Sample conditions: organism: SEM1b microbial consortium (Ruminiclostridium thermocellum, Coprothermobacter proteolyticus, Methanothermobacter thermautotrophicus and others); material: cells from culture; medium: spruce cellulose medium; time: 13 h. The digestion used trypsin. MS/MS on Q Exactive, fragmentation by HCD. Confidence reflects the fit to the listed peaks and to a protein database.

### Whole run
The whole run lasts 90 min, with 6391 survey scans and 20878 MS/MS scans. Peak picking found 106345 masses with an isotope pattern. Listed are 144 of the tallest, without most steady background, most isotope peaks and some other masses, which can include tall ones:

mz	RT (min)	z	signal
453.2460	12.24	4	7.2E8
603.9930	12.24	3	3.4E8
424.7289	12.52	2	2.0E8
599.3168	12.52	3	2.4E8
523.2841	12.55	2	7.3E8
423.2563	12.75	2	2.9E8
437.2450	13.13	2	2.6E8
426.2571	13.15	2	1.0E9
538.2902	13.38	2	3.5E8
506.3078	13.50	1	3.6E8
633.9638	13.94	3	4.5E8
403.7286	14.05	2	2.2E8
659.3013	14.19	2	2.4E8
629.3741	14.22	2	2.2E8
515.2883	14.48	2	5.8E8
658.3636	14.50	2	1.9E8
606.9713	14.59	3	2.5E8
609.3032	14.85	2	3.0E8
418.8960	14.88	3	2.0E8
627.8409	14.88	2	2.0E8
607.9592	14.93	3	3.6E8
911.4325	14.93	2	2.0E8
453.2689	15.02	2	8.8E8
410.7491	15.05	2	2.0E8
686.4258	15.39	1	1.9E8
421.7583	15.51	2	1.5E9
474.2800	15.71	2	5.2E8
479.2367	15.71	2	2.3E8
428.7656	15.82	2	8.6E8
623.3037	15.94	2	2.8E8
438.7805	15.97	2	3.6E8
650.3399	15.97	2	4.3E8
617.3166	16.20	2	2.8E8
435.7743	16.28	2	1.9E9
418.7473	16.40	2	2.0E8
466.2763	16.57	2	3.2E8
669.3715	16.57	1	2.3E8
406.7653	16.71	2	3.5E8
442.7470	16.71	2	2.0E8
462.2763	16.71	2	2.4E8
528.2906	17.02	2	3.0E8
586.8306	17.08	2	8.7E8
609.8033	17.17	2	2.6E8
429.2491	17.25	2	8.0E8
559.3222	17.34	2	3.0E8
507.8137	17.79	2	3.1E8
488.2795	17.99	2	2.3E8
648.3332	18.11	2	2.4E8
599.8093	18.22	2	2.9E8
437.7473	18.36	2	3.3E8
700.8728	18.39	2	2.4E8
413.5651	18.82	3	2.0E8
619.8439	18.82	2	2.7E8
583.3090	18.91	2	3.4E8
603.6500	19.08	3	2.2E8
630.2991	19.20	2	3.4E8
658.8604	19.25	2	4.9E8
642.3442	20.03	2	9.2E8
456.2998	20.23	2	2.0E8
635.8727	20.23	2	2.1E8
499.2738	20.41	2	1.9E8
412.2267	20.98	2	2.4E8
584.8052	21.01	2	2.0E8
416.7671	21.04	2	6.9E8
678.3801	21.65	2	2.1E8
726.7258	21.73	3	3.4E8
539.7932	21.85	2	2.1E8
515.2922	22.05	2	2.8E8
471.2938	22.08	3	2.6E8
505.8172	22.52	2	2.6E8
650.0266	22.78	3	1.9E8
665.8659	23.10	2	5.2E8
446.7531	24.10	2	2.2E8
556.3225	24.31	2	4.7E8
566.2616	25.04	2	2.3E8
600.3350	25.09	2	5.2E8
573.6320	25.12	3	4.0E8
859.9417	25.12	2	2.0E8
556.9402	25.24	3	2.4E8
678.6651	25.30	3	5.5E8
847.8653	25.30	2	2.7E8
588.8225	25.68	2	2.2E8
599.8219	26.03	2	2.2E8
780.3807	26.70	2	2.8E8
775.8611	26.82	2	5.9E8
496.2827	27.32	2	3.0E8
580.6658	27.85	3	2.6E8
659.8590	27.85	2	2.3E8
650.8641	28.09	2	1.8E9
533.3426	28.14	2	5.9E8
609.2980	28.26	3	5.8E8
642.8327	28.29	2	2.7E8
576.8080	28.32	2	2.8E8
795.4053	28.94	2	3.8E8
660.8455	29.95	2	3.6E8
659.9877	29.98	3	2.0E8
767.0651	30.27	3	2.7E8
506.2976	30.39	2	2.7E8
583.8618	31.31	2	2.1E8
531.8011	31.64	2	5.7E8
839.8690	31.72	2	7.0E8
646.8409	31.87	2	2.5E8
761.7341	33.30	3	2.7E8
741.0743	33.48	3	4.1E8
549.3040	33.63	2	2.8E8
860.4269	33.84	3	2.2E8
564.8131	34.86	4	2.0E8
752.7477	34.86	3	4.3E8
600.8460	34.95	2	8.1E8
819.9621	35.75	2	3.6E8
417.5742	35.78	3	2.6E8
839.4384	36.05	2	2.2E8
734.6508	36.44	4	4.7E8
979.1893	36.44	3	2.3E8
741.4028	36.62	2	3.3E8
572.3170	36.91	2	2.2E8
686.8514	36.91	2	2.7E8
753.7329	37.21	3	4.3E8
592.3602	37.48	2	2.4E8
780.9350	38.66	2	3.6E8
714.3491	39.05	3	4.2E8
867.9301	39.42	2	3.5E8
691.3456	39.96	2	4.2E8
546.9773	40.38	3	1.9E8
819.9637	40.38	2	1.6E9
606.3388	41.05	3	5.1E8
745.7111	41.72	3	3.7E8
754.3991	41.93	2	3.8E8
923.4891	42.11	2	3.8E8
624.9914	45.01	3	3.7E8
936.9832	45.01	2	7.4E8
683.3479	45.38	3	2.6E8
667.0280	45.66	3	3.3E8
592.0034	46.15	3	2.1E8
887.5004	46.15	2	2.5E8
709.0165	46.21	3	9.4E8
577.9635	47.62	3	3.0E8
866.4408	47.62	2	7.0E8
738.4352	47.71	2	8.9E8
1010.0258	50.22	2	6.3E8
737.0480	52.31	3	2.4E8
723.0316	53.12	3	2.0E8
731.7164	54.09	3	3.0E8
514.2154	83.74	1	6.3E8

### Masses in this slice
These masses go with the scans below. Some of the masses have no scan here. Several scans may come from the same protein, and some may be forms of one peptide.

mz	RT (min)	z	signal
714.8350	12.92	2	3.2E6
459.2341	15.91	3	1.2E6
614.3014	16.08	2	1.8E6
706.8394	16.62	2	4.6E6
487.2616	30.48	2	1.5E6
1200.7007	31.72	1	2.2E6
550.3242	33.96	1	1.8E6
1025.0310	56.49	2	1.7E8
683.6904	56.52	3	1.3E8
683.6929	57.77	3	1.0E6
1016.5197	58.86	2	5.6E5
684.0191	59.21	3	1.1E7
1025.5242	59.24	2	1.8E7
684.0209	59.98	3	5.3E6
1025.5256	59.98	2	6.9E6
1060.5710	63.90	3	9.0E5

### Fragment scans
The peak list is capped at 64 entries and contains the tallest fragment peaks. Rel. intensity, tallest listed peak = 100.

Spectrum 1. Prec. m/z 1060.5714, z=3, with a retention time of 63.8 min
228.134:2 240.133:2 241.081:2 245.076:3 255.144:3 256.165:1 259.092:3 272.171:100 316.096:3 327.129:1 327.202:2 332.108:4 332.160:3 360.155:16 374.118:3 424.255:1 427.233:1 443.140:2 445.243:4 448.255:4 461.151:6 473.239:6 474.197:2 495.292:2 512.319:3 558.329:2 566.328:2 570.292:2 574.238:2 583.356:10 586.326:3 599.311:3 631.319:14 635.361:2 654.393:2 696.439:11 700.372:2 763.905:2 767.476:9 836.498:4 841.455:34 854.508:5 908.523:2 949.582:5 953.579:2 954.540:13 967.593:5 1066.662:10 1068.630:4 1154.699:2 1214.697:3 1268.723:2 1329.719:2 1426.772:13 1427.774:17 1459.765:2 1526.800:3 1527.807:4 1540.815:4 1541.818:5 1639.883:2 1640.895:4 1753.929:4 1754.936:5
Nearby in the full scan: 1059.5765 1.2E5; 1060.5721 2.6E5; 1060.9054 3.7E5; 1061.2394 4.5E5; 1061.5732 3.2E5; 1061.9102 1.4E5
Ranked matches:
* IAAAK(cam)AIASLVSDEELNPDFILPLPFDPR (confidence 0.90)
Explained peaks: int LN = 228.134 | int EE-18 = 241.081 | int DE = 245.076 | y2-17 = 255.144 | b3 = 256.165 | int EE = 259.092 | y2 = 272.171 | int NPD = 327.129 | b4 = 327.202 | int SDE = 332.108 | int PDF = 360.155 | int DEE = 374.118 | int SDEE = 461.151 | int PDFI = 473.239 | int NPDF = 474.197 | b5-17 = 495.292 | b5 = 512.319 | b6-17 = 566.328 | int PLPFD = 570.292 | b6 = 583.356 | int PDFIL = 586.326 | y5 = 631.319 | b7 = 696.439 | b15(2+) = 763.905 | b8 = 767.476 | b9-18 = 836.498 | y7 = 841.455 | b9 = 854.508 | b10-18 = 949.582 | y8 = 954.540 | b10 = 967.593 | b11 = 1066.662 | y10 = 1214.697 | b13 = 1268.723 | y11 = 1329.719 | y12 = 1426.772 | y12 13C = 1427.774 | b15 = 1526.800 | b15 13C = 1527.807 | y13 = 1540.815 | y13 13C = 1541.818 | b16 = 1639.883 | b16 13C = 1640.895 | b17 = 1753.929 | b17 13C = 1754.936

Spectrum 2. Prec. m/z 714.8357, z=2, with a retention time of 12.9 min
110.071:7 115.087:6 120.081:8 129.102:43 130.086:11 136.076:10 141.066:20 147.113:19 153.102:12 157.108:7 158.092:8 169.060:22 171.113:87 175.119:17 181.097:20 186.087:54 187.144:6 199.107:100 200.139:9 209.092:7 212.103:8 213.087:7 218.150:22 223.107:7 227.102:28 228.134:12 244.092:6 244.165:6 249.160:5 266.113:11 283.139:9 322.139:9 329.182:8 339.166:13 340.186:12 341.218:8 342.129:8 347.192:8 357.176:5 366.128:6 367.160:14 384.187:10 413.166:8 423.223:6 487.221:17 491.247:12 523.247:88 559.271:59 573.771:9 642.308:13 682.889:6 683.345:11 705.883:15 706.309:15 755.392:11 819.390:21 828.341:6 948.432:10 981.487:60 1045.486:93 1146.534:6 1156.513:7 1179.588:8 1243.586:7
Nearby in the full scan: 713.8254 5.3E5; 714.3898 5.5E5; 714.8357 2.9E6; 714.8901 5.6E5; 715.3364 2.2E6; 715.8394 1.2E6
Ranked matches:
* ANPTPEIM(ox)PDEAK (confidence 0.99)
Explained peaks: y1-18 = 129.102 | y1-17 = 130.086 | y1 = 147.113 | a2 = 158.092 | b2-17 = 169.060 | int PT-28 = 171.113 | int PT-18 = 181.097 | b2 = 186.087 | int PT = 199.107 | y2-18 = 200.139 | int PE-18 = 209.092 | int NP = 212.103 | int PD = 213.087 | y2 = 218.150 | int PE = 227.102 | b3-17 = 266.113 | b3 = 283.139 | y3-18 = 329.182 | int PEI = 340.186 | int PDE = 342.129 | y3 = 347.192 | b4-17 = 367.160 | b4 = 384.187 | int PDEA = 413.166 | int PEIM(ox) = 487.221 | y9-64(2+) = 491.247 | y9(2+) = 523.247 | y5 = 559.271 | y10(2+) = 573.771 | y6-64 = 642.308 | y6 = 706.309 | y7-64 = 755.392 | y7 = 819.390 | y8 = 948.432 | y9-64 = 981.487 | y9 = 1045.486 | y10 = 1146.534 | y11-64 = 1179.588 | y11 = 1243.586

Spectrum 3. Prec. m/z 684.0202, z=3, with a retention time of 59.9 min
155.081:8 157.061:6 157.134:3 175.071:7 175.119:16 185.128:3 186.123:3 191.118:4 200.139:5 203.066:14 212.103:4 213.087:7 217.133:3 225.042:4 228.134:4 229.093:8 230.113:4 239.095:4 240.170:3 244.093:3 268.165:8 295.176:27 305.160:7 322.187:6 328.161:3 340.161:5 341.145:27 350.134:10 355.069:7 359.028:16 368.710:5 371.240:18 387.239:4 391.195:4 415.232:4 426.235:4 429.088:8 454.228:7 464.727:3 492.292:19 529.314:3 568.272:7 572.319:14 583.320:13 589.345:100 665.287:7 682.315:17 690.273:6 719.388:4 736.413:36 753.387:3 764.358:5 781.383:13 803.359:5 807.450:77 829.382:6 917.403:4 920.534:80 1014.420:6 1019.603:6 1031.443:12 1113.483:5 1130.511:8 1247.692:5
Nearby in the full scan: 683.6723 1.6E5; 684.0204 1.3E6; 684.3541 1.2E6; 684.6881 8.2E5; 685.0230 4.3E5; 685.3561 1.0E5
Ranked matches:
* SDFPN(deam)QINNVLAFPGIFR (confidence 0.50)
* SDFPNQ(deam)INNVLAFPGIFR (confidence 0.50)
These differ only in where the modification sits.
Explained peaks under the best match: int PG = 155.081 | int LA-28 = 157.134 | a2 = 175.071 | y1 = 175.119 | int LA = 185.128 | int IN-28 = 200.139 | b2 = 203.066 | int PN(deam) = 213.087 | int IN = 228.134 | int NN = 229.093 | int N(deam)Q = 244.093 | int PGI = 268.165 | y5(2+) = 295.176 | y2-17 = 305.160 | y2 = 322.187 | int NNV = 328.161 | int PN(deam)Q = 341.145 | b3 = 350.134 | y6(2+) = 368.710 | int FPGI = 415.232 | int PN(deam)QI = 454.228 | y4 = 492.292 | int PN(deam)QIN = 568.272 | y5-17 = 572.319 | y5 = 589.345 | int PN(deam)QINN = 682.315 | b6 = 690.273 | y6-17 = 719.388 | y6 = 736.413 | b7 = 803.359 | y7 = 807.450 | b8 = 917.403 | y8 = 920.534 | b9-17 = 1014.420 | y9 = 1019.603 | b9 = 1031.443 | b10-17 = 1113.483 | b10 = 1130.511 | y11 = 1247.692

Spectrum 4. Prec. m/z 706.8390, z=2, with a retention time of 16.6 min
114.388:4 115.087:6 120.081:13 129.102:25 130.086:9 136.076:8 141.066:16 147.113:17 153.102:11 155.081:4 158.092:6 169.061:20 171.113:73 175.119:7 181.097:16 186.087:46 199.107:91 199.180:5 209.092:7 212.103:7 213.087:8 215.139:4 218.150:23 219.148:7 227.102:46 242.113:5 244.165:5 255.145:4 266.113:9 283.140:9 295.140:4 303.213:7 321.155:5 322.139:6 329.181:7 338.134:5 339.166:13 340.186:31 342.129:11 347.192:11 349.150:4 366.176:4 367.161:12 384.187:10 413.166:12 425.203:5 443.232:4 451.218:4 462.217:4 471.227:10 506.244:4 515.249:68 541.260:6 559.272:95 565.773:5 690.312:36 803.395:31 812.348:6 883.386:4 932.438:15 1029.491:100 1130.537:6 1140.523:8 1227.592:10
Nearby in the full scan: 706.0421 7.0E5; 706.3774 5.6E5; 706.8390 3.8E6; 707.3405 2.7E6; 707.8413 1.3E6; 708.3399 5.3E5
Compared with scan 2, the neutral mass is about 15.99 Da lighter. Shared peaks include that scan's b2, b3, b4, y1, y2, y3 and y5. Shifted by that mass, divided by the ion's charge: that scan's y6 to 690.312, y7 to 803.395, y8 to 932.438, y9 to 1029.491, y9(2+) to 515.249.
Ranked matches:
* ANPTPEIMPDEAK (confidence 0.99)
Explained peaks: y1-18 = 129.102 | y1-17 = 130.086 | y1 = 147.113 | a2 = 158.092 | b2-17 = 169.061 | int PT-28 = 171.113 | int PT-18 = 181.097 | b2 = 186.087 | int PT = 199.107 | int PE-18 = 209.092 | int NP = 212.103 | int PD = 213.087 | y2 = 218.150 | int PE = 227.102 | a3 = 255.145 | b3-17 = 266.113 | b3 = 283.140 | y3-18 = 329.181 | int PEI = 340.186 | int PDE = 342.129 | y3 = 347.192 | b4-18 = 366.176 | b4-17 = 367.161 | b4 = 384.187 | int PDEA = 413.166 | int PTPE = 425.203 | y4 = 462.217 | int PEIM = 471.227 | y9-18(2+) = 506.244 | y9(2+) = 515.249 | y5-18 = 541.260 | y5 = 559.272 | y10(2+) = 565.773 | y6 = 690.312 | y7 = 803.395 | y8 = 932.438 | y9 = 1029.491 | y10 = 1130.537 | y11 = 1227.592

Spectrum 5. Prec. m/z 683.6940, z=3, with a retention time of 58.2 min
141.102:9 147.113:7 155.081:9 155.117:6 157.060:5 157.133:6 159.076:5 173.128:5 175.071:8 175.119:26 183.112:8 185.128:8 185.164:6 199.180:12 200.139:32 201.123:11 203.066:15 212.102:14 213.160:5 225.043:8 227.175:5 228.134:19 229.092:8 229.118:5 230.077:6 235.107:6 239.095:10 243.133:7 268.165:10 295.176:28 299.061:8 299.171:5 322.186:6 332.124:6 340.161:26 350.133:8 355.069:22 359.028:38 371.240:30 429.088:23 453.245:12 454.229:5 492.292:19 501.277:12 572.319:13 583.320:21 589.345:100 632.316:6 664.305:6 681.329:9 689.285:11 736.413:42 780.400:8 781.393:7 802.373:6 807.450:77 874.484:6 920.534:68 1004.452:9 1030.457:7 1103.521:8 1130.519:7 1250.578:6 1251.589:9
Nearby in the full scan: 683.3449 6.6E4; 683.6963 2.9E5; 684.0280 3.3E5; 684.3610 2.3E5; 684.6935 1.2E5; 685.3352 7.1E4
Ranked matches:
* SDFPNQINNVLAFPGIFR (confidence 0.90)
Explained peaks: int PG = 155.081 | int LA-28 = 157.133 | a2 = 175.071 | y1 = 175.119 | int LA = 185.128 | int VL-28 = 185.164 | int IN-28 = 200.139 | b2 = 203.066 | int PN = 212.102 | int VL = 213.160 | int IN = 228.134 | int NN = 229.092 | int PGI = 268.165 | y5(2+) = 295.176 | y2 = 322.186 | b3-18 = 332.124 | int PNQ = 340.161 | b3 = 350.133 | int PNQI = 453.245 | y4 = 492.292 | y5-17 = 572.319 | y5 = 589.345 | int PNQINN = 681.329 | b6 = 689.285 | y6 = 736.413 | b7 = 802.373 | y7 = 807.450 | y8 = 920.534 | b9 = 1030.457

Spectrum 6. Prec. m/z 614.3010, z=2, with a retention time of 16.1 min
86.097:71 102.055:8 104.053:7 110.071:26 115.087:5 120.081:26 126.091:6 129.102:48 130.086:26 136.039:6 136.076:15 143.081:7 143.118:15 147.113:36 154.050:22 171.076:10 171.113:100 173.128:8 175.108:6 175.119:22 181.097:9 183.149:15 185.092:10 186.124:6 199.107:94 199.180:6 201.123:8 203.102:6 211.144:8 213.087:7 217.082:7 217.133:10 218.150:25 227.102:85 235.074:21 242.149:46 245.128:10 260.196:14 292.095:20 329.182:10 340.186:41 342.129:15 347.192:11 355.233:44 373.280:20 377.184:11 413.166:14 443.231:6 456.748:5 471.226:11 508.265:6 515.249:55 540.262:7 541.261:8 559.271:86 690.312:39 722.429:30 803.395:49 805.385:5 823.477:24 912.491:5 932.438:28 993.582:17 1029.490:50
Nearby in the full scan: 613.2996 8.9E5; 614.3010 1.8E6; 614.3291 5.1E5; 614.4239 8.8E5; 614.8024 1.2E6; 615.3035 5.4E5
Against scan 4, the neutral mass is about 185.08 Da lighter. Shared peaks include that scan's y2, y3, y5, y6, y7, y8, y9 and y9(2+). Moved by the same mass: that scan's b4 to 199.107 (b2 here).
Ranked matches:
* PTPEIMPDEAK (confidence 0.99)
Explained peaks: Imm-L/I = 86.097 | Imm-E = 102.055 | Imm-M = 104.053 | y1-18 = 129.102 | y1-17 = 130.086 | y1 = 147.113 | a2 = 171.113 | b2-18 = 181.097 | int PD-28 = 185.092 | b2 = 199.107 | y2-17 = 201.123 | int PD = 213.087 | y2 = 218.150 | int PE = 227.102 | y3-18 = 329.182 | int PEI = 340.186 | int PDE = 342.129 | y3 = 347.192 | int PDEA = 413.166 | int PEIM = 471.226 | y9(2+) = 515.249 | y5-18 = 541.261 | y5 = 559.271 | y6 = 690.312 | y7 = 803.395 | y8 = 932.438 | y9 = 1029.490

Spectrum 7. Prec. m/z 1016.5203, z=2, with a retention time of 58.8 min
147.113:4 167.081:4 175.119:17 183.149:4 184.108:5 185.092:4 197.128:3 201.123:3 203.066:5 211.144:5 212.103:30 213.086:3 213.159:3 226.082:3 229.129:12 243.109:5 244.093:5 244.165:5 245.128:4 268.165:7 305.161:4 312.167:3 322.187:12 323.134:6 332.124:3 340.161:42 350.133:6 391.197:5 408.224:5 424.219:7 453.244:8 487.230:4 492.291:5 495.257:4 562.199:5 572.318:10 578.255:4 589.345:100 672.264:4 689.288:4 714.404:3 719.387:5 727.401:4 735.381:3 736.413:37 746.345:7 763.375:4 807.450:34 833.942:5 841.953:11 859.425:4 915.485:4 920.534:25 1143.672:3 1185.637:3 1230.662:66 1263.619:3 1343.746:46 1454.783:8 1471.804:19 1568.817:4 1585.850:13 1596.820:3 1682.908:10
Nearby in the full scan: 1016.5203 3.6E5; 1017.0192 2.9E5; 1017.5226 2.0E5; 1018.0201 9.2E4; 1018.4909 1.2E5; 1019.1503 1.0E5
Ranked matches:
* SDFPNQINN(-nh3)VLAFPGIFR (confidence 0.40)
* SDFPNQIN(-nh3)NVLAFPGIFR (confidence 0.35)
These differ only in where the modification sits.
Explained peaks under the best match: y1 = 175.119 | int PN-28 = 184.108 | b2 = 203.066 | int PN = 212.103 | int VL = 213.159 | int NQ = 243.109 | int FP = 245.128 | int PGI = 268.165 | y2-17 = 305.161 | y2 = 322.187 | b3-18 = 332.124 | int PNQ = 340.161 | b3 = 350.133 | int INN(-nh3)V = 424.219 | int PNQI = 453.244 | int FPNQ = 487.230 | y4 = 492.291 | y5-17 = 572.318 | y5 = 589.345 | b6-17 = 672.264 | b6 = 689.288 | y6-17 = 719.387 | y6 = 736.413 | y7 = 807.450 | y15(2+) = 841.953 | y16(2+) = 915.485 | y8 = 920.534 | y11 = 1230.662 | y12 = 1343.746 | y13-17 = 1454.783 | y13 = 1471.804 | y14-17 = 1568.817 | y14 = 1585.850 | y15 = 1682.908

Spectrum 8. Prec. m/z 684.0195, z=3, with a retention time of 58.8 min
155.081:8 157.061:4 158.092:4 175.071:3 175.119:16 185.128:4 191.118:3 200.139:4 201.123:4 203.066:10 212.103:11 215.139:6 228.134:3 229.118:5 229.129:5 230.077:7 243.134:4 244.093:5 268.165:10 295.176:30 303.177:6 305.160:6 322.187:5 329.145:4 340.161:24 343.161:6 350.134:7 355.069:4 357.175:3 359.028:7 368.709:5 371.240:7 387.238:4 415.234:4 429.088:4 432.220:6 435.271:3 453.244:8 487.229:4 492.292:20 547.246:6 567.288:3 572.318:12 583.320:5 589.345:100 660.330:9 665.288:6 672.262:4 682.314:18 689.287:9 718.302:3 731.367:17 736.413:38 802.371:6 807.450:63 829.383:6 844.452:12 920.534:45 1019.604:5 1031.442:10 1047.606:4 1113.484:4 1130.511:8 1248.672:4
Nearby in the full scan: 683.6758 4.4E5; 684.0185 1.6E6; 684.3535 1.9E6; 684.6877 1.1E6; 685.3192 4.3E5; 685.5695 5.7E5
Against scan 5, this peptide measures about 0.98 Da heavier. Shared peaks include scan 5's y1, y2, y4, y5, y5(2+), y6, y7 and y8. Moved by the same mass: scan 5's b9 to 1031.442.
Ranked matches:
* SDFPNQIN(deam)NVLAFPGIFR (confidence 0.70)
* SDFPNQINN(deam)VLAFPGIFR (confidence 0.30)
These differ only in where the modification sits.
Explained peaks under the best match: int PG = 155.081 | y1-17 = 158.092 | a2 = 175.071 | y1 = 175.119 | int LA = 185.128 | int IN(deam)-28 = 201.123 | b2 = 203.066 | int PN = 212.103 | int IN(deam) = 229.118 | int N(deam)N = 230.077 | int PGI = 268.165 | y5(2+) = 295.176 | y2-17 = 305.160 | y2 = 322.187 | int N(deam)NV = 329.145 | int PNQ = 340.161 | int IN(deam)N = 343.161 | b3 = 350.134 | int QIN(deam) = 357.175 | y6(2+) = 368.709 | int FPGI = 415.234 | y3 = 435.271 | int PNQI = 453.244 | int FPNQ = 487.229 | y4 = 492.292 | y5-17 = 572.318 | y5 = 589.345 | b6-17 = 672.262 | int PNQIN(deam)N = 682.314 | b6 = 689.287 | y6 = 736.413 | b7 = 802.371 | y7 = 807.450 | y8 = 920.534 | y9 = 1019.604 | b9 = 1031.442 | b10-17 = 1113.484 | b10 = 1130.511 | y11 = 1248.672

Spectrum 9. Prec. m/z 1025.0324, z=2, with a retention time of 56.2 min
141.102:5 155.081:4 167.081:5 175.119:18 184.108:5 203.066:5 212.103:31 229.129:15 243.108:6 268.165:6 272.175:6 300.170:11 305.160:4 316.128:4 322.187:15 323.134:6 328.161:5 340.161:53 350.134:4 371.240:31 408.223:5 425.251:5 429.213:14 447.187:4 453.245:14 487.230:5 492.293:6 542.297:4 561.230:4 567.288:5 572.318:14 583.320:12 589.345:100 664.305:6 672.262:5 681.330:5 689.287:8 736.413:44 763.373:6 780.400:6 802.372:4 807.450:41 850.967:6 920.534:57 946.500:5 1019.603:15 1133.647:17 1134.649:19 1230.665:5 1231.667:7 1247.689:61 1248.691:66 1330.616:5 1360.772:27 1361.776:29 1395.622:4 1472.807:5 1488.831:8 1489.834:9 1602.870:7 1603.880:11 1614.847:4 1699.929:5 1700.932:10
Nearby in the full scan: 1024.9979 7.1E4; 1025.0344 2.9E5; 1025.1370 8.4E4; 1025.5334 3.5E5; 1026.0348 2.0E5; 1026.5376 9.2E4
Same neutral mass as scan 5, at another charge, but 2 min earlier. Recurring here: scan 5's b7, y1, y2, y4, y5, y6, y7 and y8.
Ranked matches:
* SDFPNQINNVLAFPGIFR (confidence 0.99)
Explained peaks: int PG = 155.081 | y1 = 175.119 | int PN-28 = 184.108 | b2 = 203.066 | int PN = 212.103 | int NQ = 243.108 | int PGI = 268.165 | y2-17 = 305.160 | y2 = 322.187 | int NNV = 328.161 | int PNQ = 340.161 | b3 = 350.134 | b4 = 447.187 | int PNQI = 453.245 | int FPNQ = 487.230 | y4 = 492.293 | b5 = 561.230 | int PNQIN = 567.288 | y5-17 = 572.318 | y5 = 589.345 | b6-17 = 672.262 | int PNQINN = 681.330 | b6 = 689.287 | y6 = 736.413 | b7 = 802.372 | y7 = 807.450 | y8 = 920.534 | y9 = 1019.603 | y10 = 1133.647 | y10 13C = 1134.649 | y11-17 = 1230.665 | y11-17 13C = 1231.667 | y11 = 1247.689 | y11 13C = 1248.691 | y12 = 1360.772 | y12 13C = 1361.776 | y13 = 1488.831 | y13 13C = 1489.834 | y14 = 1602.870 | y14 13C = 1603.880 | y15 = 1699.929 | y15 13C = 1700.932

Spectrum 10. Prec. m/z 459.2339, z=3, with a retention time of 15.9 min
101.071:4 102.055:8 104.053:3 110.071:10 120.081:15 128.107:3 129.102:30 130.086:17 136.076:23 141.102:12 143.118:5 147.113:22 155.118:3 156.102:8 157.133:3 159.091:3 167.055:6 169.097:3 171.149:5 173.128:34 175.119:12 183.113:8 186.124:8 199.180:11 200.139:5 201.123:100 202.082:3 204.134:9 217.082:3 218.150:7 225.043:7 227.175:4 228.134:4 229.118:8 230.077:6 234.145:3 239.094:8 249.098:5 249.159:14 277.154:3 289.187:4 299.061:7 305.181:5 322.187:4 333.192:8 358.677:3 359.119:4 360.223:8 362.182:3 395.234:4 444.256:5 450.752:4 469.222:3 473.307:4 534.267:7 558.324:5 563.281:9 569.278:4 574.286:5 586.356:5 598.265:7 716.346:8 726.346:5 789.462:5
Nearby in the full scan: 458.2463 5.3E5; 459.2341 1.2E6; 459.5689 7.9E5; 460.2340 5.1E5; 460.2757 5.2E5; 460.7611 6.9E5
Ranked matches:
* DINDEMK(cam)IAAAK (confidence 0.70)
Explained peaks: Imm-E = 102.055 | Imm-M = 104.053 | y1-18 = 129.102 | y1-17 = 130.086 | y1 = 147.113 | y2-18 = 200.139 | a2 = 201.123 | y2 = 218.150 | b2 = 229.118 | y3 = 289.187 | int NDE = 359.119 | y4 = 360.223 | y7(2+) = 395.234 | y8-18(2+) = 450.752 | y5 = 473.307 | y10(2+) = 574.286 | y7 = 789.462

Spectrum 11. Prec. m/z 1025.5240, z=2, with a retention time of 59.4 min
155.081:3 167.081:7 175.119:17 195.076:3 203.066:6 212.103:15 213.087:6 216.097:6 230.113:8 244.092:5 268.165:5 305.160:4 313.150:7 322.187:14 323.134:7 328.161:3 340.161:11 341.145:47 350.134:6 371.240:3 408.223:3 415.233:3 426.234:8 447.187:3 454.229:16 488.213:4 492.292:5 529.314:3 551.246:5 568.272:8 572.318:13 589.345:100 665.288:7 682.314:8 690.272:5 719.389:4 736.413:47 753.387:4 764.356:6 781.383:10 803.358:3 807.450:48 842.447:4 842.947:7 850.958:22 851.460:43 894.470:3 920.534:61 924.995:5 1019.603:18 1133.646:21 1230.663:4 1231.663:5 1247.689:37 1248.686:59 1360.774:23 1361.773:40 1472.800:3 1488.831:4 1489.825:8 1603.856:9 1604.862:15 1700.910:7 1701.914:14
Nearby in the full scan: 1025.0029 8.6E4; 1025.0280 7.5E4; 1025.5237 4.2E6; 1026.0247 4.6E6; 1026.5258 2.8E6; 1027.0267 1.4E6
Relative to scan 5, the neutral mass is about 0.97 Da heavier. Recurring here: scan 5's b3, y1, y2, y4, y5, y6, y7 and y8. Moved by the same mass: scan 5's b6 to 690.272, b7 to 803.358.
Ranked matches:
* SDFPNQ(deam)INNVLAFPGIFR (confidence 0.60)
* SDFPN(deam)QINNVLAFPGIFR (confidence 0.40)
These differ only in where the modification sits.
Explained peaks under the best match: int PG = 155.081 | y1 = 175.119 | b2 = 203.066 | int PN = 212.103 | int NQ(deam)-28 = 216.097 | int NQ(deam) = 244.092 | int PGI = 268.165 | y2-17 = 305.160 | y2 = 322.187 | int NNV = 328.161 | int PNQ(deam) = 341.145 | b3 = 350.134 | int FPGI = 415.233 | b4 = 447.187 | int PNQ(deam)I = 454.229 | int FPNQ(deam) = 488.213 | y4 = 492.292 | int PNQ(deam)IN = 568.272 | y5-17 = 572.318 | y5 = 589.345 | int PNQ(deam)INN = 682.314 | b6 = 690.272 | y6-17 = 719.389 | y6 = 736.413 | b7 = 803.358 | y7 = 807.450 | y15-17(2+) = 842.447 | y15-17(2+) 13C = 842.947 | y15(2+) = 850.958 | y15(2+) 13C = 851.460 | y8 = 920.534 | y9 = 1019.603 | y10 = 1133.646 | y11-17 = 1230.663 | y11-17 13C = 1231.663 | y11 = 1247.689 | y12 = 1360.774 | y13-17 = 1472.800 | y13 = 1489.825 | y14 = 1603.856 | y14 13C = 1604.862 | y15 = 1700.910 | y15 13C = 1701.914

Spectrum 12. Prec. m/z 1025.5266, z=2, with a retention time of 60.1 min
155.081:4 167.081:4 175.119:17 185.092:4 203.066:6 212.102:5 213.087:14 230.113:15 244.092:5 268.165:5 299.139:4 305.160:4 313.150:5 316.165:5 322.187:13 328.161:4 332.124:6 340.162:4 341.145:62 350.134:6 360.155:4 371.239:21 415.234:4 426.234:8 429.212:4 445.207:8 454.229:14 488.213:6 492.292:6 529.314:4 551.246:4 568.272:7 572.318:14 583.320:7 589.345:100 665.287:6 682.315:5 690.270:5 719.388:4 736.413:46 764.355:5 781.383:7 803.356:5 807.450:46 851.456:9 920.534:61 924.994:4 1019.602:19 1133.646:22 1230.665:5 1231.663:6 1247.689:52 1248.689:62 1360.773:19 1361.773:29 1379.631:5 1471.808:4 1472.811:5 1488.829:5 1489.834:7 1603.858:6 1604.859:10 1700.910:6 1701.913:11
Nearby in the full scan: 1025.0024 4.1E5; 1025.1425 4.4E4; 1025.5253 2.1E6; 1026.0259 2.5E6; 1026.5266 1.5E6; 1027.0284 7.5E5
Relative to scan 5, this peptide measures about 0.98 Da heavier. The peaks in common include scan 5's b3, y1, y2, y4, y5, y6, y7 and y8. Moved by the same mass: that scan's b6 to 690.270, b7 to 803.356.
Ranked matches:
* SDFPN(deam)QINNVLAFPGIFR (confidence 0.80)
* SDFPNQ(deam)INNVLAFPGIFR (confidence 0.20)
These differ only in where the modification sits.
Explained peaks under the best match: int PG = 155.081 | y1 = 175.119 | int PN(deam)-28 = 185.092 | b2 = 203.066 | int PN(deam) = 213.087 | int N(deam)Q = 244.092 | int PGI = 268.165 | y2-17 = 305.160 | int AFP = 316.165 | y2 = 322.187 | int NNV = 328.161 | b3-18 = 332.124 | int PN(deam)Q = 341.145 | b3 = 350.134 | int DFP = 360.155 | int FPGI = 415.234 | int PN(deam)QI = 454.229 | int FPN(deam)Q = 488.213 | y4 = 492.292 | int PN(deam)QIN = 568.272 | y5-17 = 572.318 | y5 = 589.345 | int PN(deam)QINN = 682.315 | b6 = 690.270 | y6-17 = 719.388 | y6 = 736.413 | b7 = 803.356 | y7 = 807.450 | y8 = 920.534 | y9 = 1019.602 | y10 = 1133.646 | y11-17 = 1230.665 | y11-17 13C = 1231.663 | y11 = 1247.689 | y11 13C = 1248.689 | y12 = 1360.773 | y12 13C = 1361.773 | y13-17 = 1471.808 | y13-17 13C = 1472.811 | y13 = 1488.829 | y13 13C = 1489.834 | y14 = 1603.858 | y14 13C = 1604.859 | y15 = 1700.910

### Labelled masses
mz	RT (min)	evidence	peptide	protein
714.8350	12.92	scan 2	ANPTPEIM(ox)PDEAK	Malic protein NAD-binding protein (A3DCA3)
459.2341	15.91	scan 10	DINDEMK(cam)IAAAK (uncertain)	Malic protein NAD-binding protein (A3DCA3), if the peptide is right
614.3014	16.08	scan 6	PTPEIMPDEAK	Malic protein NAD-binding protein (A3DCA3)
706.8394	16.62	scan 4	ANPTPEIMPDEAK	Malic protein NAD-binding protein (A3DCA3)
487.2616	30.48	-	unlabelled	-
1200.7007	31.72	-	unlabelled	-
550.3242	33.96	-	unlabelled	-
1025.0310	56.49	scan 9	SDFPNQINNVLAFPGIFR	Malic protein NAD-binding protein (A3DCA3)
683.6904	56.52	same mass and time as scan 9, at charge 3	SDFPNQINNVLAFPGIFR	Malic protein NAD-binding protein (A3DCA3)
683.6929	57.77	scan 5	SDFPNQINNVLAFPGIFR	Malic protein NAD-binding protein (A3DCA3)
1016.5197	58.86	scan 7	SDFPNQINN(-nh3)VLAFPGIFR (only a guess)	Malic protein NAD-binding protein (A3DCA3), if the peptide is right
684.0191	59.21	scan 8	SDFPNQIN(deam)NVLAFPGIFR (site uncertain)	Malic protein NAD-binding protein (A3DCA3)
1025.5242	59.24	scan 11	SDFPNQ(deam)INNVLAFPGIFR (site uncertain)	Malic protein NAD-binding protein (A3DCA3)
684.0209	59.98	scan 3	SDFPN(deam)QINNVLAFPGIFR (site uncertain)	Malic protein NAD-binding protein (A3DCA3)
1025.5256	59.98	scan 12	SDFPN(deam)QINNVLAFPGIFR (site uncertain)	Malic protein NAD-binding protein (A3DCA3)
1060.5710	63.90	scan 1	IAAAK(cam)AIASLVSDEELNPDFILPLPFDPR	Malic protein NAD-binding protein (A3DCA3)

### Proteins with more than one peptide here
- Scans 1, 2, 3, 4, 5, 6, 8, 9, 11 and 12: 4 peptides of Malic protein NAD-binding protein (Cthe_0344, A3DCA3, Acetivibrio thermocellus). These scans cover residues 284-296, 308-325 and 341-369 of its 390 residues. Scans 7 and 10 may belong here too.